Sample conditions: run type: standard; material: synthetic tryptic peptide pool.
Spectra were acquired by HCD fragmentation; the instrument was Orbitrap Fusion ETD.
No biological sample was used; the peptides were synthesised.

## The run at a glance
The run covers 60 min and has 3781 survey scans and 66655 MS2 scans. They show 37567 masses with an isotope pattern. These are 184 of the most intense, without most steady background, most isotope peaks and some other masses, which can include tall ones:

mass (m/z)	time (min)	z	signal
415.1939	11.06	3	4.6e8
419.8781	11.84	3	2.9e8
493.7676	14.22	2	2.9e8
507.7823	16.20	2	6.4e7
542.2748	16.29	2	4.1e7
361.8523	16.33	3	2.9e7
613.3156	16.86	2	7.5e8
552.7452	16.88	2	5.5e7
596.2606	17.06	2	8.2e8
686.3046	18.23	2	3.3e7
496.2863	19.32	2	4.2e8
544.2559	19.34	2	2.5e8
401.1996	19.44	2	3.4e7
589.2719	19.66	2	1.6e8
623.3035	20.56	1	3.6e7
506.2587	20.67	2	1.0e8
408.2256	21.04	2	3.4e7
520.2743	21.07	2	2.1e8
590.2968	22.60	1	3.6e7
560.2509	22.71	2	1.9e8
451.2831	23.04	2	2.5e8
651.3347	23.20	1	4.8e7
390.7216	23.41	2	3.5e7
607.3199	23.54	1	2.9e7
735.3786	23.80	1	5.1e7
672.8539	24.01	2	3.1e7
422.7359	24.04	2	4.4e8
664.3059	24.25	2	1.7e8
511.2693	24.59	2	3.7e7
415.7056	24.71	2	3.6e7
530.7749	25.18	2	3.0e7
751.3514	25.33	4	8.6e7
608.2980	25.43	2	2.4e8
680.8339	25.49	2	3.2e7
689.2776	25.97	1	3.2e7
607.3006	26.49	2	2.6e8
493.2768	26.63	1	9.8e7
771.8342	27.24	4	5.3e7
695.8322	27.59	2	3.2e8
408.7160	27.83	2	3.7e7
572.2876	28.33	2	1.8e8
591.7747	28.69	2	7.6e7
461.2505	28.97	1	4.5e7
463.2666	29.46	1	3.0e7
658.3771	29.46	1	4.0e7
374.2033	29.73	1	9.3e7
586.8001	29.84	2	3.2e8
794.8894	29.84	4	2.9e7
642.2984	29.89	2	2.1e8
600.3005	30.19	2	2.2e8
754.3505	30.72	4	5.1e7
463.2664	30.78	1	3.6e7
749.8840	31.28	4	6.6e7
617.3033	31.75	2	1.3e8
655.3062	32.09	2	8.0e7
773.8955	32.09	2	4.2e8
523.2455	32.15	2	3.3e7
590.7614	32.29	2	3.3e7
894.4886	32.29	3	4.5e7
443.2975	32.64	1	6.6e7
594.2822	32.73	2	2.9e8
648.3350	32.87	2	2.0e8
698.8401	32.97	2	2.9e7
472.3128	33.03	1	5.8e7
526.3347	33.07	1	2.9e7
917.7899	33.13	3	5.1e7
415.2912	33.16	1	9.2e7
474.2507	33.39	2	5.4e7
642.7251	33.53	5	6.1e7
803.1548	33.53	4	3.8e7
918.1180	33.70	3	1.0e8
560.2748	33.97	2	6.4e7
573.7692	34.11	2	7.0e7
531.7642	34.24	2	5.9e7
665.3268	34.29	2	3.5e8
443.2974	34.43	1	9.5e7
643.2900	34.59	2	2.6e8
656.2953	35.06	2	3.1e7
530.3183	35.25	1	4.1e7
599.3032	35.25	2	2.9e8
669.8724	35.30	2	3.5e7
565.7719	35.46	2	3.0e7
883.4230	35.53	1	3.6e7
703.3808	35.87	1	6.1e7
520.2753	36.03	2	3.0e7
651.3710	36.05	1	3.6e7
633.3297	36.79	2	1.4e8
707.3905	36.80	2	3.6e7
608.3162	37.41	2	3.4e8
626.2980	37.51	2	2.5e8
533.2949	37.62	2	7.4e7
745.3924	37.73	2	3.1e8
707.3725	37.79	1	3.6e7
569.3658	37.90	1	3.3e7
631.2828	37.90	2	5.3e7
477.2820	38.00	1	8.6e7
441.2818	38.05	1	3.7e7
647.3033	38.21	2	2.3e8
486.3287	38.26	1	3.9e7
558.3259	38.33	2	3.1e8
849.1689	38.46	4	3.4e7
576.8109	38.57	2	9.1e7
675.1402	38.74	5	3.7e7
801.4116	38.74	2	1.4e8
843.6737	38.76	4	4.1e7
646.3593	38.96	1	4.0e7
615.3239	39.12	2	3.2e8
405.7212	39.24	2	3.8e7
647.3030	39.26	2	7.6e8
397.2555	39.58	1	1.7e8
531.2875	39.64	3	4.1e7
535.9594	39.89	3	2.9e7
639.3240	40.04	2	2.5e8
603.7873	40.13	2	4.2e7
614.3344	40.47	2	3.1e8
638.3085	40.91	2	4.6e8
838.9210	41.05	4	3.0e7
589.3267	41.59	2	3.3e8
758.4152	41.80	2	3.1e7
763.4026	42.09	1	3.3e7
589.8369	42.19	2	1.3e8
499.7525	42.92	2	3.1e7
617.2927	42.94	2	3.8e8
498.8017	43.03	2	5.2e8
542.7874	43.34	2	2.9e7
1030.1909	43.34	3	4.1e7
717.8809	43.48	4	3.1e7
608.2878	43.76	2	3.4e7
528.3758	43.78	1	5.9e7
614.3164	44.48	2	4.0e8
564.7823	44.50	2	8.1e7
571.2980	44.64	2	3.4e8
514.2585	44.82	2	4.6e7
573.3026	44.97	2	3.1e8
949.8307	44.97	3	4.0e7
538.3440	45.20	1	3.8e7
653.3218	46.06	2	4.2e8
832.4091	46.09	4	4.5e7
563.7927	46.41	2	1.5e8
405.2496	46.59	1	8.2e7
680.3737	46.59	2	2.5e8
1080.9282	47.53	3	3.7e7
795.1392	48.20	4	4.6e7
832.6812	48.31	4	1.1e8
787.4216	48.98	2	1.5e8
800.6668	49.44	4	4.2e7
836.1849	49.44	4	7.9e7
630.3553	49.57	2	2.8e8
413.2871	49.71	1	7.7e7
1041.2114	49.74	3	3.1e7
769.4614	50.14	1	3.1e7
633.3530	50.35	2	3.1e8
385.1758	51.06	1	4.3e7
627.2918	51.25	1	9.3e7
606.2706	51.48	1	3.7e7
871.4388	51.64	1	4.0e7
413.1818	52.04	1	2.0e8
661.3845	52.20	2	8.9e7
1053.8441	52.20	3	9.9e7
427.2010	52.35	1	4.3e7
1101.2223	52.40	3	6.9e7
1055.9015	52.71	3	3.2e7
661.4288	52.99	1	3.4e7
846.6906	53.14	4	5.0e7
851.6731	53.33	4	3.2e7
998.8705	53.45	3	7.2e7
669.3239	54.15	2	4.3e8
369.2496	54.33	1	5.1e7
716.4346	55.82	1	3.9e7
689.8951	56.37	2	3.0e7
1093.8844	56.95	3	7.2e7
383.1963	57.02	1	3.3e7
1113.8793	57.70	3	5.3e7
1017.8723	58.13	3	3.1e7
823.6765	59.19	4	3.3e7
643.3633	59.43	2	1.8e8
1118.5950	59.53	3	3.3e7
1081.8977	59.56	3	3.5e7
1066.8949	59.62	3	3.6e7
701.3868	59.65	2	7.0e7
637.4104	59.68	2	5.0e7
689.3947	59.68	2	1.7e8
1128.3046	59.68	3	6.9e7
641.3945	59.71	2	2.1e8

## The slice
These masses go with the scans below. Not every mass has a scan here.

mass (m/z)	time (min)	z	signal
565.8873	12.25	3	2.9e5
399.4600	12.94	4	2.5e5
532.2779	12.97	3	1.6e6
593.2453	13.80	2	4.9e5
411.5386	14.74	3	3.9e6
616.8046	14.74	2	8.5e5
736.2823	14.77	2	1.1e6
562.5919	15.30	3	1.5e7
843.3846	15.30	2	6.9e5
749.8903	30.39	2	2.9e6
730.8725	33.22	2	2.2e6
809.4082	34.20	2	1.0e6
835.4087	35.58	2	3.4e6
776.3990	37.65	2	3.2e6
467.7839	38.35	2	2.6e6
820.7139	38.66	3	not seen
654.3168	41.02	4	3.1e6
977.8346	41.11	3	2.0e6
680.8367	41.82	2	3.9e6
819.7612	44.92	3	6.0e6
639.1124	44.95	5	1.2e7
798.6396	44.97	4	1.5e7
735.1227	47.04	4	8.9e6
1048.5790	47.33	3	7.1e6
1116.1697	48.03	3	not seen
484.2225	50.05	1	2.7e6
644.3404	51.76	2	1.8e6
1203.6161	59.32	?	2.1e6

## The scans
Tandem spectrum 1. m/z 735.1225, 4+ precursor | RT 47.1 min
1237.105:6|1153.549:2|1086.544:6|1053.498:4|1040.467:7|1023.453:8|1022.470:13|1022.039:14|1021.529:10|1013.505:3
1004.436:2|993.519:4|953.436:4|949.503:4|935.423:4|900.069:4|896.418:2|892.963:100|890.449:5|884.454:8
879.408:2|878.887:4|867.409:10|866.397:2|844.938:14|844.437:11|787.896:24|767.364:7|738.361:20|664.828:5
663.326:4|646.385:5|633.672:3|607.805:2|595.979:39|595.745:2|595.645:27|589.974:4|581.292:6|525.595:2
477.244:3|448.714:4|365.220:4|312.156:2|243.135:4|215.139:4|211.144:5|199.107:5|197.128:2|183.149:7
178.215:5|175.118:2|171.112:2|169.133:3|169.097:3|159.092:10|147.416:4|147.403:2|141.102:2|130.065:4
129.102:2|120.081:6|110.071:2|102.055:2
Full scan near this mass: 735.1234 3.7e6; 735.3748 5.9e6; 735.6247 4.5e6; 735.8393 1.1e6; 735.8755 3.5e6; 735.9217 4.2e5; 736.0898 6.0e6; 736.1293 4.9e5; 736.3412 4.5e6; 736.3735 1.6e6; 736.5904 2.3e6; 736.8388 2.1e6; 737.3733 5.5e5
Best match: PAPVTDWEGSLPLVFNHC(+57.02)RDASLISR
Confidence in the match: 0.99
Annotated peaks: immonium E 102.055, immonium H 110.071, immonium F 120.081, a2 141.102, immonium W 159.092, b2 169.097, internal PV-CO 169.133, y1 175.118, internal LP-CO 183.149, internal PV 197.128, internal LP 211.144, b4 365.220, y13+++ 525.595, b6 581.292, y15+++ 595.645, y15+++ M+1 595.979, y10++ 607.805, y6 646.385, y11++ 664.828, y12++ 738.361, b7 767.364, y13++ 787.896, y14++ 844.437, y14++ M+1 844.938, y15-NH3++ 884.454, y15++ 892.963, b8 896.418, b9-H2O 935.423, y16++ 949.503, b9 953.436, y18++ 1021.529, y18++ M+1 1022.039, b10 1040.467, b11 1153.549

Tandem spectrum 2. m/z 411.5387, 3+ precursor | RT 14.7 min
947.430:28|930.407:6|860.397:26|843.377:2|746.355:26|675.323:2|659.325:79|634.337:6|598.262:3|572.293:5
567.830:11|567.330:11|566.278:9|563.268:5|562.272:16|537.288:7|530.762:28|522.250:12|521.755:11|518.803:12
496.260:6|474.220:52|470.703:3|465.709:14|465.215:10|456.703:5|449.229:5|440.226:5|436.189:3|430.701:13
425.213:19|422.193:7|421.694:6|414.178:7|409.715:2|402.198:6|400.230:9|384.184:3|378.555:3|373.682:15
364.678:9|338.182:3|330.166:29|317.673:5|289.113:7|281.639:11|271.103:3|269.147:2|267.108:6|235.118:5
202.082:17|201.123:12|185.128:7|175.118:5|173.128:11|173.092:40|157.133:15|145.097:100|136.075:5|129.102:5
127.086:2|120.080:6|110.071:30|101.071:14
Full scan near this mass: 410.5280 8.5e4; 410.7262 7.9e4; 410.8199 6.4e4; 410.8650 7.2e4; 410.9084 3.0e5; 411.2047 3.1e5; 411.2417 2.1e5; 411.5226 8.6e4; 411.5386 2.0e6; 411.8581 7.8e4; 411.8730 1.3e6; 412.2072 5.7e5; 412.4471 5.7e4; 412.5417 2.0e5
Best match: TALSNSPHSRY
Confidence in the match: 0.99
Annotated peaks: immonium H 110.071, immonium Y 136.075, a2 145.097, internal AL-CO 157.133, b2 173.092, internal LS-CO 173.128, internal AL 185.128, internal LS 201.123, internal SN 202.082, internal PH 235.118, internal SNS-H2O 271.103, y4++ 281.639, internal SNS 289.113, y5++ 330.166, y2 338.182, y6-H2O++ 364.678, y6++ 373.682, internal LSNS 402.198, y7-H2O++ 421.694, y7-NH3++ 422.193, y3 425.213, y7++ 430.701, internal NSPH 436.189, y8-H2O++ 465.215, y8-NH3++ 465.709, y8++ 474.220, y9-H2O++ 521.755, y9-NH3++ 522.250, y9++ 530.762, y4 562.272, y4 M+1 563.268, y10++ 566.278, y5 659.325, y6 746.355, y7-NH3 843.377, y7 860.397, y8-NH3 930.407, y8 947.430

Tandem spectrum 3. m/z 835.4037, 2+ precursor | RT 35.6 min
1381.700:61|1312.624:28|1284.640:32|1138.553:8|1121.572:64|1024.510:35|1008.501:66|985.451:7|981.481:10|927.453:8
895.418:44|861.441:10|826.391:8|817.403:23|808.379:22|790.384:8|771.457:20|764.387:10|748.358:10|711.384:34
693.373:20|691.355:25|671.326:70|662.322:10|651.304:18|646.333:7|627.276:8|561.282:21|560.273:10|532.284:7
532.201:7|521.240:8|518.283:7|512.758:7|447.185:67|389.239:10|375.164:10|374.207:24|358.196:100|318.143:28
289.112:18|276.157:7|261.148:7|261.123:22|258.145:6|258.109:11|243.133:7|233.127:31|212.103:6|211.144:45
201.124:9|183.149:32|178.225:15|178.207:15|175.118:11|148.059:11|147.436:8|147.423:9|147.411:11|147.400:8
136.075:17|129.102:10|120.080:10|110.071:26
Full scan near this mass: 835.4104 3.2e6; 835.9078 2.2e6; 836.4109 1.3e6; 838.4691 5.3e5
Best match: SSNPYLLSHPSEPLE
Confidence in the match: 0.99
Annotated peaks: immonium H 110.071, immonium Y 136.075, y1 148.059, internal PL-CO 183.149, internal LS 201.124, internal PL 211.144, internal NP 212.103, y2-H2O 243.133, a3 261.123, y2 261.148, b3 289.112, y3 358.196, internal PYL 374.207, internal NPY 375.164, b5-NH3 532.201, y10++ 561.282, b6 662.322, y6 671.326, y12++ 691.355, internal PYLLSH 711.384, y13++ 748.358, y7-H2O 790.384, y7 808.379, precursor-H2O++ 826.391, y8 895.418, b9-H2O 981.481, y9 1008.501, y10 1121.572, y11 1284.640, b12 1312.624, y12 1381.700

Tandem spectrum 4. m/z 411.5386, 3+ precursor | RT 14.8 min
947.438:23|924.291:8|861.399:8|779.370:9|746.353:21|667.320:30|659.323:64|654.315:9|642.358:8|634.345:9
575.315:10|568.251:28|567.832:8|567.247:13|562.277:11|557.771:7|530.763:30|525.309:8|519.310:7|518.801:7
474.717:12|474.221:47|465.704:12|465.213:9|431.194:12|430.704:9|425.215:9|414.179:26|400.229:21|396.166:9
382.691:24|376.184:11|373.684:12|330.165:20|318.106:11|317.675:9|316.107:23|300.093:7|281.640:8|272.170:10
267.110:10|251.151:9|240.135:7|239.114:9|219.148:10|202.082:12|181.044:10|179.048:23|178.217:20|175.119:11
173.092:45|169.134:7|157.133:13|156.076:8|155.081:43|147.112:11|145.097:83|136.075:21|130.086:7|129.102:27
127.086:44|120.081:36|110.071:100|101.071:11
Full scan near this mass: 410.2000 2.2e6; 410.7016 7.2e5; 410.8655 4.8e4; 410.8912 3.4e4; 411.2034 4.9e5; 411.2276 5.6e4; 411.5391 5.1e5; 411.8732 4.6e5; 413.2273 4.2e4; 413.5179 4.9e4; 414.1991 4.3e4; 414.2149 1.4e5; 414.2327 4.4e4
Same precursor as scan 2 and at about the same time. The peaks in common include scan 2's y5, y5++, y6, y6++, y7++, y8, y8++ and y9++.
Best match: TALSNSPHSRY
Confidence in the match: 0.99
Annotated peaks: immonium H 110.071, immonium Y 136.075, a2 145.097, b2-H2O 155.081, b2 173.092, internal SN 202.082, y4++ 281.640, y5++ 330.165, y6++ 373.684, y3 425.215, y7++ 430.704, y8-H2O++ 465.213, y8-NH3++ 465.704, y8++ 474.221, y8++ M+1 474.717, y9++ 530.763, y10-NH3++ 557.771, y4 562.277, b7-NH3 654.315, y5 659.323, y6 746.353, y8 947.438

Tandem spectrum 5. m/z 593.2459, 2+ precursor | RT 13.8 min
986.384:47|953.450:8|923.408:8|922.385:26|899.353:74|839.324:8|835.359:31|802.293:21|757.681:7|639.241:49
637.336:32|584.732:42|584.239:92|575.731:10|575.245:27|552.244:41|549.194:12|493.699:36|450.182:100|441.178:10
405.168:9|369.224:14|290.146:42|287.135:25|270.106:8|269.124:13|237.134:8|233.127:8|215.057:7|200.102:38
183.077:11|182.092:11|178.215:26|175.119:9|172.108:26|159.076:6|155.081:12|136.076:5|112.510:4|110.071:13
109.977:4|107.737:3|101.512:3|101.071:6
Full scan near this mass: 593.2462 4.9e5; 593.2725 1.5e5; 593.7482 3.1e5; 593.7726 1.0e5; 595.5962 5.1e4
Best match: QASPYSM(+15.99)DDR
Confidence in the match: 0.99
Annotated peaks: a1 101.071, immonium Y 136.076, internal AS 159.076, a2 172.108, y1 175.119, b2-H2O 182.092, b2-NH3 183.077, b2 200.102, b3-H2O 269.124, b3-NH3 270.106, b3 287.135, y2 290.146, y3 405.168, y7-H2O++ 441.178, y7++ 450.182, y8++ 493.699, y5-CH4SO 575.245, precursor-H2O++ 584.239, precursor-NH3++ 584.732, y5 639.241, y6 802.293, y7-CH4SO 835.359, y7 899.353, y8-CH4SO 922.385, y8 986.384

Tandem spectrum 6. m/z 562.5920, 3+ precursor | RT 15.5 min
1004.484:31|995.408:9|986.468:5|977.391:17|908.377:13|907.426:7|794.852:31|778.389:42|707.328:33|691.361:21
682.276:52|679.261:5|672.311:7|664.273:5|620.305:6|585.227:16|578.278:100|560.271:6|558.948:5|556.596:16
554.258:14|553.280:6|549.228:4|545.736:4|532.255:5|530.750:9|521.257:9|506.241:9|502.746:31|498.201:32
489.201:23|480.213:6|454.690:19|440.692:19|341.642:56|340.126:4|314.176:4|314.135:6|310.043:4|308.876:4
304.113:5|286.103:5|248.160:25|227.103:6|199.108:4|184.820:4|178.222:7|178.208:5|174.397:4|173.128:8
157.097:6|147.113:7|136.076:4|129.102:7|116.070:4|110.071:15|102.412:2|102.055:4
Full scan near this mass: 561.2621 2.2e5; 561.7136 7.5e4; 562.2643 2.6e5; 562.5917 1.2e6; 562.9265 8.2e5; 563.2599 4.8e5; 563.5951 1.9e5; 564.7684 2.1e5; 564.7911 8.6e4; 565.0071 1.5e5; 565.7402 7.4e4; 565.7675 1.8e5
Best match: PSSAHSDPESLGGTDTK
Confidence in the match: 0.99
Annotated peaks: immonium E 102.055, immonium H 110.071, y2-NH3++ 116.070, y1-H2O 129.102, y1 147.113, a2 157.097, internal PE-CO 199.108, internal PE 227.103, y2 248.160, internal PES 314.135, internal HSD 340.126, b7++ 341.642, b9++ 454.690, b5 480.213, b10-H2O++ 489.201, b10++ 498.201, y10++ 502.746, y5 521.257, b11-H2O++ 545.736, b6-H2O 549.228, precursor-H2O+++ 556.596, y11++ 560.271, y6 578.278, b7-H2O 664.273, y13++ 672.311, b7 682.276, y7 691.361, y8 778.389, y16++ 794.852, y9 907.426, b9 908.377, b10-H2O 977.391, y10-H2O 986.468, b10 995.408, y10 1004.484

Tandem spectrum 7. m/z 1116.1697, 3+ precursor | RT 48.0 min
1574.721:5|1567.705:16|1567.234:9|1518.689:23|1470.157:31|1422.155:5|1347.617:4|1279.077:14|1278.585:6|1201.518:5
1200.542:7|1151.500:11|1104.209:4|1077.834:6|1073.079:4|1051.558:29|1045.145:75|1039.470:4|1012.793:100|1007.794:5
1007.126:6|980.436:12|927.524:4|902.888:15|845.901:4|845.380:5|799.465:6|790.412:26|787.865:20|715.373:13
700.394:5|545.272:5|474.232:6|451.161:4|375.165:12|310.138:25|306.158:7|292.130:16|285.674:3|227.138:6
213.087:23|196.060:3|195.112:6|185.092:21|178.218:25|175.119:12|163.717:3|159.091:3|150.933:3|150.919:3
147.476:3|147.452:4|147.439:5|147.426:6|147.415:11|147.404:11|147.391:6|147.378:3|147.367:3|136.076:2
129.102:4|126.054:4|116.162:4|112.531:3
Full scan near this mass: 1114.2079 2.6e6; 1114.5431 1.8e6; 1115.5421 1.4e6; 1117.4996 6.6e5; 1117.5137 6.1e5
Best match: DPPPPGTQGVVYFADDDNTYSRELFEEMR isolated at M+1
Confidence in the match: 0.85
Next best: other, 0.15
Annotated peaks: immonium Y 136.076, y1 175.119, a2 185.092, b2 213.087, b3-H2O 292.130, y2 306.158, b3 310.138, y12++ 787.865, y13++ 845.380, y14++ 902.888, y26+++ 1012.793, y27+++ 1045.145, y19++ 1200.542, y21++ 1278.585, y21++ M+1 1279.077, y25++ 1470.157, y26++ 1518.689, y27++ 1567.234, y12 1574.721

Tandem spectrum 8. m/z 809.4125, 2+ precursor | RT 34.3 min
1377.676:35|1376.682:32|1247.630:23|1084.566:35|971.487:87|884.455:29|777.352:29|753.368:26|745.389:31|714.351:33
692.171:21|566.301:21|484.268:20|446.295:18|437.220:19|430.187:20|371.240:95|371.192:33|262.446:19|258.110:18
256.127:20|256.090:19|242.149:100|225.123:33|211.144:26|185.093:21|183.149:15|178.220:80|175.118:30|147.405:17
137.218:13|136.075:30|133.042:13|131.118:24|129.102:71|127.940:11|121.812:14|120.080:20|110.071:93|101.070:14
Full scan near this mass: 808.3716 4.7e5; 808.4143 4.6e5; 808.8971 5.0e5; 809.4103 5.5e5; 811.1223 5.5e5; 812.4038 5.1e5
Best match: LQEYLSGINNDPVR
Confidence in the match: 0.99
Annotated peaks: immonium Q 101.070, immonium Y 136.075, y1 175.118, b2-NH3 225.123, b2 242.149, internal QE 258.110, b3 371.192, y3 371.240, y6 714.351, y8 884.455, y9 971.487, y10 1084.566, y12 1376.682, y12 M+1 1377.676

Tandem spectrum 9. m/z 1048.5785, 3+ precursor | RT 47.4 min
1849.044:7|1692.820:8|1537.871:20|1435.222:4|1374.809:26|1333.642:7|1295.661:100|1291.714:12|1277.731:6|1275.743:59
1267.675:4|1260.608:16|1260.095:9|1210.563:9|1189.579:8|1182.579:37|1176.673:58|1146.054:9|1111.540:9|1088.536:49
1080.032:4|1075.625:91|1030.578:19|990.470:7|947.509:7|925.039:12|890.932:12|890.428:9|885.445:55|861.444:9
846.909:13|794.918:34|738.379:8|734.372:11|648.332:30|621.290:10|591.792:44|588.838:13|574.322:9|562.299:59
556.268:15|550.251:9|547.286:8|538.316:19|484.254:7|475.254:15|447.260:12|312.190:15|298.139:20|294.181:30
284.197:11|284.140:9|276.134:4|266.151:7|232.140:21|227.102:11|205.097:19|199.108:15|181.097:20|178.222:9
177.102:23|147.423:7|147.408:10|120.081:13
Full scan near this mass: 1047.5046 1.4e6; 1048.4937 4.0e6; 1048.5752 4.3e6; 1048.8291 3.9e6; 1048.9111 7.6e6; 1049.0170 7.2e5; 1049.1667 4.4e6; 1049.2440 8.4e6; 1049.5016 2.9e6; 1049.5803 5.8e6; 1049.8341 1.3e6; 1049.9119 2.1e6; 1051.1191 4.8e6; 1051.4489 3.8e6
Best match: PPAPAQPPEPEALPTIYVVTPTYARLVQK
Confidence in the match: 0.90
Annotated peaks: b2-H2O 177.102, internal PT-H2O 181.097, internal PT 199.108, internal PE 227.102, b3 266.151, internal LPT-H2O 294.181, internal PEA 298.139, internal LPT 312.190, internal PTIY 475.254, y9++ 538.316, internal PPEPE 550.251, b6 562.299, internal PTIYV 574.322, y10++ 588.838, internal PPEPEA 621.290, b9 885.445, y16++ 925.039, y9 1075.625, b11 1111.540, y10 1176.673, b12 1182.579, a13 1267.675, y11 1275.743, y23++ 1291.714, b13 1295.661, y12 1374.809, y13 1537.871, y16 1849.044

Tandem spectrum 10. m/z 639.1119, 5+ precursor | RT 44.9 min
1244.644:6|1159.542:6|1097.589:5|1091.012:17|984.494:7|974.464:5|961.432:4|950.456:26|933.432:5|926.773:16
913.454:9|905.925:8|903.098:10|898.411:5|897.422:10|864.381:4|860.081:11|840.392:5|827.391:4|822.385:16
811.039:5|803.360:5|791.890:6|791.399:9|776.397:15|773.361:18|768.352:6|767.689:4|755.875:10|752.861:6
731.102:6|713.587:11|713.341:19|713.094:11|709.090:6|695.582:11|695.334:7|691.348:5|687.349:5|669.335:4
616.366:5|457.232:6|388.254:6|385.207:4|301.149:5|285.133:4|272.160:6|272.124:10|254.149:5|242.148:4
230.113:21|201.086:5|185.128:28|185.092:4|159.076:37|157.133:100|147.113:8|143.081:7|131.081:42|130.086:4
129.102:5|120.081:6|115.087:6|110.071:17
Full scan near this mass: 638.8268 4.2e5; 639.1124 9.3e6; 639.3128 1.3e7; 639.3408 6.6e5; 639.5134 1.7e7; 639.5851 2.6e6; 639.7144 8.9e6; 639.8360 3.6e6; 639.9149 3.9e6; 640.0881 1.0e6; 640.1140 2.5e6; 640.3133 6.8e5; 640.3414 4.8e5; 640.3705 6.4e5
Best match: AISAAAEIFHGNAQNDAHEFLAHC(+57.02)LDQLK
Confidence in the match: 0.99
Annotated peaks: immonium H 110.071, internal AA-CO 115.087, immonium F 120.081, y1-H2O 129.102, y1-NH3 130.086, internal SA-CO 131.081, internal AA 143.081, y1 147.113, a2 157.133, internal SA 159.076, b2 185.128, internal AE 201.086, internal SAA 230.113, internal QL 242.148, b3-H2O 254.149, internal AAE 272.124, b3 272.160, internal FH 285.133, internal SAAA 301.149, internal AAEI 385.207, y3 388.254, y7++ 457.232, y5 616.366, y11++ 687.349, b14++ 691.348, y12++ 755.875, y20+++ 773.361, y6 776.397, y13++ 791.399, y13++ M+1 791.890, y21+++ 822.385, y14-NH3++ 840.392, y22+++ 860.081, y15-NH3++ 897.422, y23+++ 903.098, y15++ 905.925, y7 913.454, y24+++ 926.773, y25+++ 950.456, y8 984.494, y19++ 1091.012, y20++ 1159.542, y10 1244.644

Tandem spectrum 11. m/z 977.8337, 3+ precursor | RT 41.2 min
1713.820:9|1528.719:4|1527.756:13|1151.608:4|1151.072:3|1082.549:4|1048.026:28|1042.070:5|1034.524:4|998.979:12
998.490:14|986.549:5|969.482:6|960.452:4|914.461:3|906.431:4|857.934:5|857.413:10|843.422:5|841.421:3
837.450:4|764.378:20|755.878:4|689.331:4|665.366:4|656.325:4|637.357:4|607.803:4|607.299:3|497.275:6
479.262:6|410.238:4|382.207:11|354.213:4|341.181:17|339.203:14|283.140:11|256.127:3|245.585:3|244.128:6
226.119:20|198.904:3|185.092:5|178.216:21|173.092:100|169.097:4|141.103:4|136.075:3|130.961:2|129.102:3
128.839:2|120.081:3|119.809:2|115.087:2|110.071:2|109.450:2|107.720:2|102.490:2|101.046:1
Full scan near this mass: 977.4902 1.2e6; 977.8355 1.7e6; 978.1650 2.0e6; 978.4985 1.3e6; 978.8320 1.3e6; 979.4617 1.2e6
Best match: TALSNSPHSRYLAEWPQGVPQLASPAPG
Confidence in the match: 0.90
Annotated peaks: immonium H 110.071, immonium Y 136.075, internal PA-CO 141.103, internal PA 169.097, b2 173.092, internal SP 185.092, y3-H2O 226.119, y3 244.128, internal ASP 256.127, internal PQG 283.140, internal PQL 339.203, y4 341.181, internal PQGV 382.207, internal PQLA 410.238, internal PQGVP 479.262, internal PQLAS 497.275, b11++ 607.803, b14-NH3++ 755.878, b14++ 764.378, y9 837.450, b15++ 857.413, b18++ 998.490, b18++ M+1 998.979, b10-NH3 1034.524, b19++ 1048.026, b14 1527.756, b15 1713.820

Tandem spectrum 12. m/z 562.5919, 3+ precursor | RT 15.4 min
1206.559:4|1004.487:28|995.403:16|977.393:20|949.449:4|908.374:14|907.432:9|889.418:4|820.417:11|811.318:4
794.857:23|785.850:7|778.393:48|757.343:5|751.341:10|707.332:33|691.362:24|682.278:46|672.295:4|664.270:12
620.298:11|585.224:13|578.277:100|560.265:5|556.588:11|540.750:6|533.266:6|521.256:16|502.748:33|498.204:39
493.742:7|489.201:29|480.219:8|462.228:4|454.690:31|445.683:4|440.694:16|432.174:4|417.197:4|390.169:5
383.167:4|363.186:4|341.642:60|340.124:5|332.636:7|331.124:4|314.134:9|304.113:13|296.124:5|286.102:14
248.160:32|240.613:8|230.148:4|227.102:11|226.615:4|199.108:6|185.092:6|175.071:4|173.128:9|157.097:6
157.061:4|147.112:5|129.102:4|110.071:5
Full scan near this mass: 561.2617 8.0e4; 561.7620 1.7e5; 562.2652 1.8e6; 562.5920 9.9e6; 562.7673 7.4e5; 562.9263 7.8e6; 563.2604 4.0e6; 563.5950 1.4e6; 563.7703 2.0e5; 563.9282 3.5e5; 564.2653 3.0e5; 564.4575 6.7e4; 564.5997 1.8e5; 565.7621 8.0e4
Same precursor as scan 6 and at about the same time. The peaks in common include that scan's y6, y7, y8, y9, y10, y10++, y11++ and y16++.
Best match: PSSAHSDPESLGGTDTK
Confidence in the match: 0.99
Annotated peaks: immonium H 110.071, y1-H2O 129.102, y1 147.112, internal SS-H2O 157.061, a2 157.097, internal SS 175.071, b2 185.092, internal PE-CO 199.108, internal PE 227.102, y2-H2O 230.148, b5++ 240.613, y2 248.160, internal PES-H2O 296.124, internal PES 314.134, internal GGTD 331.124, b7-H2O++ 332.636, internal HSD 340.124, b7++ 341.642, y3 363.186, internal SSAH 383.167, b8++ 390.169, b9-H2O++ 445.683, b9++ 454.690, b5 480.219, b10-H2O++ 489.201, y10-H2O++ 493.742, b10++ 498.204, y10++ 502.748, y5 521.256, precursor-H2O+++ 556.588, y11++ 560.265, y6 578.277, b7-H2O 664.270, b7 682.278, y7 691.362, y15++ 751.341, y8 778.393, y16-H2O++ 785.850, y16++ 794.857, y9-H2O 889.418, y9 907.432, b9 908.374, b10-H2O 977.393, b10 995.403, y10 1004.487

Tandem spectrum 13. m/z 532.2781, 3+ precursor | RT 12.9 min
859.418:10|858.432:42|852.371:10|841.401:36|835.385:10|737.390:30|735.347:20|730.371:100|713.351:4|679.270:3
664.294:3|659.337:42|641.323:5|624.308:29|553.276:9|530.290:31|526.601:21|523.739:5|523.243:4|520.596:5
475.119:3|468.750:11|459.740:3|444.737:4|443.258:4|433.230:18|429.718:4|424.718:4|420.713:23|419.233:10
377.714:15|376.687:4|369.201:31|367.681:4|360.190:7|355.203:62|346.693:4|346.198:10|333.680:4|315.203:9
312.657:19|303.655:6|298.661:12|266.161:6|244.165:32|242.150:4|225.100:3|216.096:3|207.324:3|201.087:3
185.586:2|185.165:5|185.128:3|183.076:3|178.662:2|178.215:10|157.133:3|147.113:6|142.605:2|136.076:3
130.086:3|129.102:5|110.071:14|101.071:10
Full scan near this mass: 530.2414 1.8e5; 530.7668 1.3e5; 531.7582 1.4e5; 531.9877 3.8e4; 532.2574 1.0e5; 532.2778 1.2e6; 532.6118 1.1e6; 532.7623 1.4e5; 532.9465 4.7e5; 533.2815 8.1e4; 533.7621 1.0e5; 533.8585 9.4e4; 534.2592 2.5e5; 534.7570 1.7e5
Best match: HKTGEALQAESQAPK
Confidence in the match: 0.99
Annotated peaks: immonium Q 101.071, immonium H 110.071, y1-H2O 129.102, y1-NH3 130.086, y1 147.113, internal AL-CO 157.133, internal EA-H2O 183.076, internal AL 185.128, internal EA 201.087, internal SQ 216.096, internal LQ 242.150, y2 244.165, b2 266.161, b6-H2O++ 303.655, b6++ 312.657, y3 315.203, b7-H2O++ 360.190, b7++ 369.201, y8-H2O++ 420.713, b8-NH3++ 424.718, y8++ 429.718, b8++ 433.230, y4 443.258, b9-H2O++ 459.740, b9++ 468.750, precursor-NH3+++ 526.601, y5 530.290, b5 553.276, b6 624.308, y6-H2O 641.323, y6 659.337, y7-NH3 713.351, y7 730.371, b7 737.390, y8-NH3 841.401, y8 858.432

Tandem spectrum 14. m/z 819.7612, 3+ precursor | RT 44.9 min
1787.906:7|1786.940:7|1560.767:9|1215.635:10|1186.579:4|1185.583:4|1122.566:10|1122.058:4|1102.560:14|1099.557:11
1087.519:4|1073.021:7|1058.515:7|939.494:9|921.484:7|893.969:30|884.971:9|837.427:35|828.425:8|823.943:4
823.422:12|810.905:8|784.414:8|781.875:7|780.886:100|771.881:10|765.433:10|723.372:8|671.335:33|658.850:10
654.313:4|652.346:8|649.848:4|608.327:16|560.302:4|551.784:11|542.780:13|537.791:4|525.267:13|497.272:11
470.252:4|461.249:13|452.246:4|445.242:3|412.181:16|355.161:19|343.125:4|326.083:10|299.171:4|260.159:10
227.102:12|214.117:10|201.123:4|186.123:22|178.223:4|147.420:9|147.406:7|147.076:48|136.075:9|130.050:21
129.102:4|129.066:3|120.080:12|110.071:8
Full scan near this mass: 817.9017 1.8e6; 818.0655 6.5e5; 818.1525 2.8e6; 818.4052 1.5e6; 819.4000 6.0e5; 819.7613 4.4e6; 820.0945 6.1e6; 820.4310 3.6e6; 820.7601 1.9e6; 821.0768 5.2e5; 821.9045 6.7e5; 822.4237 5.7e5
Best match: TARHSVLSSYLTEDILPEQGLQ
Confidence in the match: 0.99
Annotated peaks: immonium H 110.071, y1-H2O 129.066, y1-NH3 130.050, immonium Y 136.075, y1 147.076, internal LS 201.123, internal PE 227.102, y2 260.159, y3-H2O 299.171, internal PEQ 355.161, internal PEQG 412.181, y4 445.242, b9-H2O++ 461.249, b9++ 470.252, internal PEQGL 525.267, b10-H2O++ 542.780, b10++ 551.784, b11++ 608.327, b12-H2O++ 649.848, b6 652.346, y6-NH3 654.313, b12++ 658.850, y6 671.335, b13++ 723.372, b7 765.433, b14-H2O++ 771.881, b14++ 780.886, y7 784.414, b15-H2O++ 828.425, b15++ 837.427, b16-H2O++ 884.971, b16++ 893.969, b9-H2O 921.484, b9 939.494, b20++ 1099.557, b10 1102.560, b11 1215.635, b14 1560.767, b16 1786.940, y16-H2O 1787.906

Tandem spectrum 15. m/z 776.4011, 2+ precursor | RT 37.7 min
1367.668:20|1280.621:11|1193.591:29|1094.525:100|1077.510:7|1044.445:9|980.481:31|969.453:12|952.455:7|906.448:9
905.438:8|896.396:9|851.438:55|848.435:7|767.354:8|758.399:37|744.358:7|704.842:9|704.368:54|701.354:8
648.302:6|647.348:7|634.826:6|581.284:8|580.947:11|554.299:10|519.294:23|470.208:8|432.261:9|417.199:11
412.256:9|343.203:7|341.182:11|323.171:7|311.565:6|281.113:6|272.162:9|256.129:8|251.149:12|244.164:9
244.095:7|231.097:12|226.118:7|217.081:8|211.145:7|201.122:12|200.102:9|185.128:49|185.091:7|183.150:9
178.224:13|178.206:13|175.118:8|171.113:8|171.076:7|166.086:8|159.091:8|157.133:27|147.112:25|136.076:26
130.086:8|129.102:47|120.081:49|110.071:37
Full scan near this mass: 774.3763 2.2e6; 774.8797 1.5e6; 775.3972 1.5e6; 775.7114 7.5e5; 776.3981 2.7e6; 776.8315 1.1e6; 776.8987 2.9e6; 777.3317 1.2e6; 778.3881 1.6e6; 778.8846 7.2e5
Best match: LASSVNEFGQSWVK
Confidence in the match: 0.90
Annotated peaks: immonium F 120.081, y1-H2O 129.102, y1-NH3 130.086, y1 147.112, a2 157.133, immonium W 159.091, b2 185.128, internal NE 244.095, a3 244.164, b3 272.162, b4-H2O 341.182, y3 432.261, y4 519.294, b6-H2O 554.299, y5 647.348, b7 701.354, y6 704.368, y7 851.438, b9 905.438, y8 980.481, y9-NH3 1077.510, y9 1094.525, y10 1193.591, y11 1280.621, y12 1367.668

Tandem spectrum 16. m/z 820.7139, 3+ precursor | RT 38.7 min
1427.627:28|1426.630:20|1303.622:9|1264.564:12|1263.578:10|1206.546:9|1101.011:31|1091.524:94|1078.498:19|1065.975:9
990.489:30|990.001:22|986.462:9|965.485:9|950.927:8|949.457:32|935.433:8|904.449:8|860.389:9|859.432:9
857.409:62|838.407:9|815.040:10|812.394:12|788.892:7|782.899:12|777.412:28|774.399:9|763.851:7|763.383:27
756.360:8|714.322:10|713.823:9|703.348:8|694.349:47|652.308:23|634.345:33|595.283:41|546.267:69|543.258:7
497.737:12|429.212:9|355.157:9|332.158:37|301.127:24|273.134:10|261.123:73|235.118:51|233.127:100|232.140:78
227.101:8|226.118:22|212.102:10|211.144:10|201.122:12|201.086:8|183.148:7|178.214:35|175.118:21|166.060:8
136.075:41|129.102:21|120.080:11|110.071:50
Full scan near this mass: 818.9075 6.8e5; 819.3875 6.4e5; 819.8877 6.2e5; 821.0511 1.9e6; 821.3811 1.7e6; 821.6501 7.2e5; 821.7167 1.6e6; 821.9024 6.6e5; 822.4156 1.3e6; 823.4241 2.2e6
Best match: PYAGTATC(+57.02)LVYGDPHYVTFDGR
Confidence in the match: 0.99
Annotated peaks: immonium H 110.071, immonium F 120.080, immonium Y 136.075, y1 175.118, internal VT 201.122, y2 232.140, a2 233.127, internal PH 235.118, b2 261.123, internal HY-CO 273.134, internal HY 301.127, b3 332.158, y7++ 429.212, y8++ 497.737, b6-H2O 543.258, y9++ 546.267, y5 595.283, y6 694.349, y12++ 713.823, y12++ M+1 714.322, precursor-NH3+++ 815.040, y7 857.409, b9 935.433, y9 1091.524, y10 1206.546, y11 1263.578, y11 M+1 1264.564, y12 1426.630, y12 M+1 1427.627

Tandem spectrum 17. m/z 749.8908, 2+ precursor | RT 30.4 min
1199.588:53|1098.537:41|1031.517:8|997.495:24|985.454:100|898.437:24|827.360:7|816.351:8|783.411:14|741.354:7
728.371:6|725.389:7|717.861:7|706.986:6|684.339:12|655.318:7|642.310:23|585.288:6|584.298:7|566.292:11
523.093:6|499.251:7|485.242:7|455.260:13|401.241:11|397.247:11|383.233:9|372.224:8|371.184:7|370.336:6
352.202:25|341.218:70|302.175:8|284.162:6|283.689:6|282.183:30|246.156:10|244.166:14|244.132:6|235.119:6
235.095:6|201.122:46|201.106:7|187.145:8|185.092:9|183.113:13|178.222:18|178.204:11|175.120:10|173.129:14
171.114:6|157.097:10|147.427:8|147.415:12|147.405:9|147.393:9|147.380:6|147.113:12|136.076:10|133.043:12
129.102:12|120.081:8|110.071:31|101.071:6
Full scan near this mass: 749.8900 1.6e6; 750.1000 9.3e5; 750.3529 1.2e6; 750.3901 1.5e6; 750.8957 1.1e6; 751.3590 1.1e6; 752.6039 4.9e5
Best match: VTVTLSDVNDNPPK
Confidence in the match: 0.99
Annotated peaks: y1-H2O 129.102, y1 147.113, a2 173.129, b2-H2O 183.113, b2 201.122, y2 244.166, b3-H2O 282.183, internal TVT-H2O 284.162, internal TVT 302.175, y3 341.218, b4-H2O 383.233, b4 401.241, y4 455.260, y6 684.339, precursor-NH3++ 741.354, y7 783.411, y8 898.437, y9 985.454, y10 1098.537, y11 1199.588

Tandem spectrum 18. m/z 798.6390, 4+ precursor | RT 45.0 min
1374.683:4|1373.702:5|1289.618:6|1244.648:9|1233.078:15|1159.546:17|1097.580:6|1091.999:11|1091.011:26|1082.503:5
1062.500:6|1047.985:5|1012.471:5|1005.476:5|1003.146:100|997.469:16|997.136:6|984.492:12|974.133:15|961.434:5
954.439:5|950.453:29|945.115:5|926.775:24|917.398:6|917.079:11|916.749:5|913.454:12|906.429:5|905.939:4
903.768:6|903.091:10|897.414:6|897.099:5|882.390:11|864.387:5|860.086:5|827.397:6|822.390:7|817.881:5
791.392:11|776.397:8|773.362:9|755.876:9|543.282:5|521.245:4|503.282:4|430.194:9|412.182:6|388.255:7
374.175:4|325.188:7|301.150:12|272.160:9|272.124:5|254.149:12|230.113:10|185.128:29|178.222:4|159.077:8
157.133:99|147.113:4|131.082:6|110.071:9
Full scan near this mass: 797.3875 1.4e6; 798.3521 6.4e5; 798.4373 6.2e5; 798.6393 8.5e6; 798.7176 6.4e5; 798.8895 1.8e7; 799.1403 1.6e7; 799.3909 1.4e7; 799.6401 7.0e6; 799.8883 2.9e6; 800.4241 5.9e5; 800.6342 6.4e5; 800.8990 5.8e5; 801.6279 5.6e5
Same neutral mass as scan 10, in a different charge state and at about the same time. Shared peaks include scan 10's y19++, y20++, y20+++, y21+++, y22+++, y23+++, y24+++ and y25+++.
Best match: AISAAAEIFHGNAQNDAHEFLAHC(+57.02)LDQLK
Confidence in the match: 0.99
Annotated peaks: immonium H 110.071, internal SA-CO 131.082, y1 147.113, a2 157.133, internal SA 159.077, b2 185.128, internal SAA 230.113, b3-H2O 254.149, internal AAE 272.124, b3 272.160, internal SAAA 301.150, b4-H2O 325.188, y3 388.255, y4 503.282, y12++ 755.876, y20+++ 773.362, y6 776.397, y13++ 791.392, y21+++ 822.390, y22+++ 860.086, b25+++ 897.099, y15-NH3++ 897.414, y23+++ 903.091, y15++ 905.939, y15++ M+1 906.429, y7 913.454, y24+++ 926.775, y25+++ 950.453, y26+++ 974.133, y8 984.492, y27+++ 1003.146, y17++ 1005.476, b20++ 1047.985, y18++ 1062.500, y19-NH3++ 1082.503, y19++ 1091.011, y9 1097.580, y20++ 1159.546, y21++ 1233.078, y10 1244.648, y22++ 1289.618, y11 1373.702

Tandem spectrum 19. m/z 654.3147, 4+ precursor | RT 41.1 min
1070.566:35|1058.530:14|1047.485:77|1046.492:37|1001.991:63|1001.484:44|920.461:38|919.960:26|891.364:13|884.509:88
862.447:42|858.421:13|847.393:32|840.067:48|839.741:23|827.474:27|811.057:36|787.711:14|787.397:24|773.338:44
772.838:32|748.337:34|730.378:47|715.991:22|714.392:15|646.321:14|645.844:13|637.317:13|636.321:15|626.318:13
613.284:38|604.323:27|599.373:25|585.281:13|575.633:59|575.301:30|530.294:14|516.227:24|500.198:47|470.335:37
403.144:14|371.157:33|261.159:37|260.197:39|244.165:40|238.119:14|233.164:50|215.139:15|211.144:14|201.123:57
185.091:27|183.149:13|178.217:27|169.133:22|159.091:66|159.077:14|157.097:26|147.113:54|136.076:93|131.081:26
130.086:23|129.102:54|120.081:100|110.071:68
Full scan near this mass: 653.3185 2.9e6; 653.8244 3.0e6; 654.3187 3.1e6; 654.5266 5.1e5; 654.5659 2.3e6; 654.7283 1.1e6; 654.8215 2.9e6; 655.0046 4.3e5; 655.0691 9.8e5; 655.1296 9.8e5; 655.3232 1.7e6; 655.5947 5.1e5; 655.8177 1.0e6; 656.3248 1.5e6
Best match: PSADEIYDC(+57.02)KVEHWGLDEPLLK
Confidence in the match: 0.99
Annotated peaks: immonium H 110.071, y1-H2O 129.102, y1-NH3 130.086, internal SA-CO 131.081, immonium Y 136.076, y1 147.113, a2 157.097, internal SA 159.077, immonium W 159.091, internal PL-CO 183.149, b2 185.091, internal PL 211.144, b3-H2O 238.119, y2 260.197, b4 371.157, internal SADE 403.144, y4 470.335, b5 500.198, y14+++ 575.301, y14+++ M+1 575.633, a6 585.281, y5 599.373, y10++ 604.323, b6 613.284, y6 714.392, b13++ 772.838, b13++ M+1 773.338, y7 827.474, y21+++ 839.741, y21+++ M+1 840.067, y14++ 862.447, y8 884.509, b8 891.364, y15++ 919.960, y15++ M+1 920.461, y16++ 1001.484, y16++ M+1 1001.991, y9 1070.566

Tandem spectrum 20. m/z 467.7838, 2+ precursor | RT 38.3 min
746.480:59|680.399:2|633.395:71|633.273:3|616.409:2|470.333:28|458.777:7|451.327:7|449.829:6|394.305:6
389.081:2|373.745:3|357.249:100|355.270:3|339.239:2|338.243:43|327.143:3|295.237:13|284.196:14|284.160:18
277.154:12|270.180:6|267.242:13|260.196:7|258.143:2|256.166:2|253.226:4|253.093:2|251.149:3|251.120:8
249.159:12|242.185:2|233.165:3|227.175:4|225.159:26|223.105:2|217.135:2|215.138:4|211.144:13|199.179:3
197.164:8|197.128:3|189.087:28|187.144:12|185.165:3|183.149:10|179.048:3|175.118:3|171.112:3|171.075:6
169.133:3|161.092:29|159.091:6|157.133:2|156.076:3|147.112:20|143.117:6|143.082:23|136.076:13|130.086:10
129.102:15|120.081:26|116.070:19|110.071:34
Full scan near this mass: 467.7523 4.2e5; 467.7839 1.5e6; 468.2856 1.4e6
Best match: STIYLPLK
Confidence in the match: 0.99
Annotated peaks: y1-H2O 129.102, y1-NH3 130.086, immonium Y 136.076, y1 147.112, a2 161.092, b2-H2O 171.075, internal LP-CO 183.149, internal TI-CO 187.144, b2 189.087, internal TI-H2O 197.128, internal LP 211.144, internal TI 215.138, y2-H2O 242.185, internal IY-CO 249.159, y2 260.196, internal IY 277.154, b3-H2O 284.160, y3-H2O 339.239, y3 357.249, y6++ 373.745, precursor-H2O++ 458.777, y4 470.333, y5 633.395, y6 746.480

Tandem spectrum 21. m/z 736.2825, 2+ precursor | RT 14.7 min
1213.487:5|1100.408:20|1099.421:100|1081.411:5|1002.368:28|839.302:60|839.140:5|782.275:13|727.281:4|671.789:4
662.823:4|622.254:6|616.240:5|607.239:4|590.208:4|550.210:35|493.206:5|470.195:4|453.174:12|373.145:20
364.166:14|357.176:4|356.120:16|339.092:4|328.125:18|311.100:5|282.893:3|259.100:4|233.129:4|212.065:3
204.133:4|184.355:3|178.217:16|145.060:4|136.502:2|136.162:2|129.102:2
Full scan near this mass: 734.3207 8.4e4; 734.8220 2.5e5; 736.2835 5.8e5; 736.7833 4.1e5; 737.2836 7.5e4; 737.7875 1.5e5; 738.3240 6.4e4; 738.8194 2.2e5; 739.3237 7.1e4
Best match: SGNNPYGC(+57.02)EEC(+57.02)GK
Confidence in the match: 0.99
Annotated peaks: y1-H2O 129.102, b2 145.060, y2 204.133, b3 259.100, b4-NH3 356.120, y3 364.166, b4 373.145, b5-NH3 453.174, b5 470.195, y4 493.206, y9++ 550.210, y10++ 607.239, b6-NH3 616.240, y5 622.254, precursor-H2O++ 727.281, y6 782.275, y7 839.302, y8 1002.368, y9-H2O 1081.411, y9 1099.421, y9 M+1 1100.408, y10 1213.487

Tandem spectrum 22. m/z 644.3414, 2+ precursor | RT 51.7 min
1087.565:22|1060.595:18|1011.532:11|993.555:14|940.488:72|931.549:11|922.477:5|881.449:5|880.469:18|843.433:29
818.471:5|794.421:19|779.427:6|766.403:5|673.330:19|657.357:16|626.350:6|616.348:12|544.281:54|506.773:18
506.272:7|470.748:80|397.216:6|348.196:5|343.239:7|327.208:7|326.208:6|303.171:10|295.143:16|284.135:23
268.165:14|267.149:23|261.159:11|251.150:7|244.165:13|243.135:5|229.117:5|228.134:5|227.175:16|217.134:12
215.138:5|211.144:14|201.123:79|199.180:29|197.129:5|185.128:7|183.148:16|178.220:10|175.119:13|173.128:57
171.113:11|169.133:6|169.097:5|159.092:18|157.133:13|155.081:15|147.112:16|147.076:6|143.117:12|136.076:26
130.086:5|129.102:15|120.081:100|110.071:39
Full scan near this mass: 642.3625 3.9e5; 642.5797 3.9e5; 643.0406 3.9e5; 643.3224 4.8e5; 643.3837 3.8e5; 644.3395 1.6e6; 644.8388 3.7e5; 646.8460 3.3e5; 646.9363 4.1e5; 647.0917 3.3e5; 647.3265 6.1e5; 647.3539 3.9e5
Best match: SIFPGLFEIHQ
Confidence in the match: 0.99
Annotated peaks: immonium H 110.071, immonium F 120.081, internal GL-CO 143.117, y1 147.076, internal PG 155.081, internal GL 171.113, a2 173.128, b2 201.123, internal EI-CO 215.138, internal EI 243.135, internal IH 251.150, internal IF 261.159, internal PGL 268.165, y2 284.135, b3 348.196, y3 397.216, y8++ 470.748, y9++ 544.281, internal PGLFEI 657.357, y5 673.330, y7 843.433, y8-H2O 922.477, y8 940.488, y9 1087.565

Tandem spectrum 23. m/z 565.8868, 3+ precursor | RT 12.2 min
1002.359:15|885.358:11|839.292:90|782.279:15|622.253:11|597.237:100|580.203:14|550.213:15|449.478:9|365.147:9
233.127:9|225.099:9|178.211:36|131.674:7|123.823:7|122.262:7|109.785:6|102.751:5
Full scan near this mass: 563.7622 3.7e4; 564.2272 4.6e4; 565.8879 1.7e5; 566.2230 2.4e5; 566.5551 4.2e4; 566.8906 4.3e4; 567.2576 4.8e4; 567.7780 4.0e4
Against scan 21, this peptide measures about 224.09 Da heavier. The peaks in common include that scan's y5, y6, y7, y8 and y9++. Moved by the same mass: that scan's b4 to 597.237 (b6 here).
Best match: SHSGNNPYGC(+57.02)EEC(+57.02)GK
Confidence in the match: 0.90
Annotated peaks: b2 225.099, y9++ 550.213, b6-NH3 580.203, b6 597.237, y5 622.253, y6 782.279, y7 839.292, y8 1002.359

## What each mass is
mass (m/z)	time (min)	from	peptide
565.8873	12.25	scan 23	SHSGNNPYGC(+57.02)EEC(+57.02)GK
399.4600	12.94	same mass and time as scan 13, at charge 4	HKTGEALQAESQAPK
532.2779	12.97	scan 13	HKTGEALQAESQAPK
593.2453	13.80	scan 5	QASPYSM(+15.99)DDR
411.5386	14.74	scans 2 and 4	TALSNSPHSRY
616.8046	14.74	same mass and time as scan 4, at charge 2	TALSNSPHSRY
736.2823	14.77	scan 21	SGNNPYGC(+57.02)EEC(+57.02)GK
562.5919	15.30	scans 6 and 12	PSSAHSDPESLGGTDTK
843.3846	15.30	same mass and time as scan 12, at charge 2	PSSAHSDPESLGGTDTK
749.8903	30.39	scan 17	VTVTLSDVNDNPPK
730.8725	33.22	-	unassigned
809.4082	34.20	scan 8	LQEYLSGINNDPVR
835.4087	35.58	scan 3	SSNPYLLSHPSEPLE
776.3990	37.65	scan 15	LASSVNEFGQSWVK
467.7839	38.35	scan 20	STIYLPLK
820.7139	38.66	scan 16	PYAGTATC(+57.02)LVYGDPHYVTFDGR
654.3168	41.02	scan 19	PSADEIYDC(+57.02)KVEHWGLDEPLLK
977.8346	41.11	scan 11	TALSNSPHSRYLAEWPQGVPQLASPAPG
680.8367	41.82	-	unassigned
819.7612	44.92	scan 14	TARHSVLSSYLTEDILPEQGLQ
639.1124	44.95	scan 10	AISAAAEIFHGNAQNDAHEFLAHC(+57.02)LDQLK
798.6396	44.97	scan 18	AISAAAEIFHGNAQNDAHEFLAHC(+57.02)LDQLK
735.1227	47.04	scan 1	PAPVTDWEGSLPLVFNHC(+57.02)RDASLISR
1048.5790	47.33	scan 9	PPAPAQPPEPEALPTIYVVTPTYARLVQK
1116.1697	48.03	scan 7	DPPPPGTQGVVYFADDDNTYSRELFEEMR isolated at M+1
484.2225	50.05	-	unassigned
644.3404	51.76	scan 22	SIFPGLFEIHQ
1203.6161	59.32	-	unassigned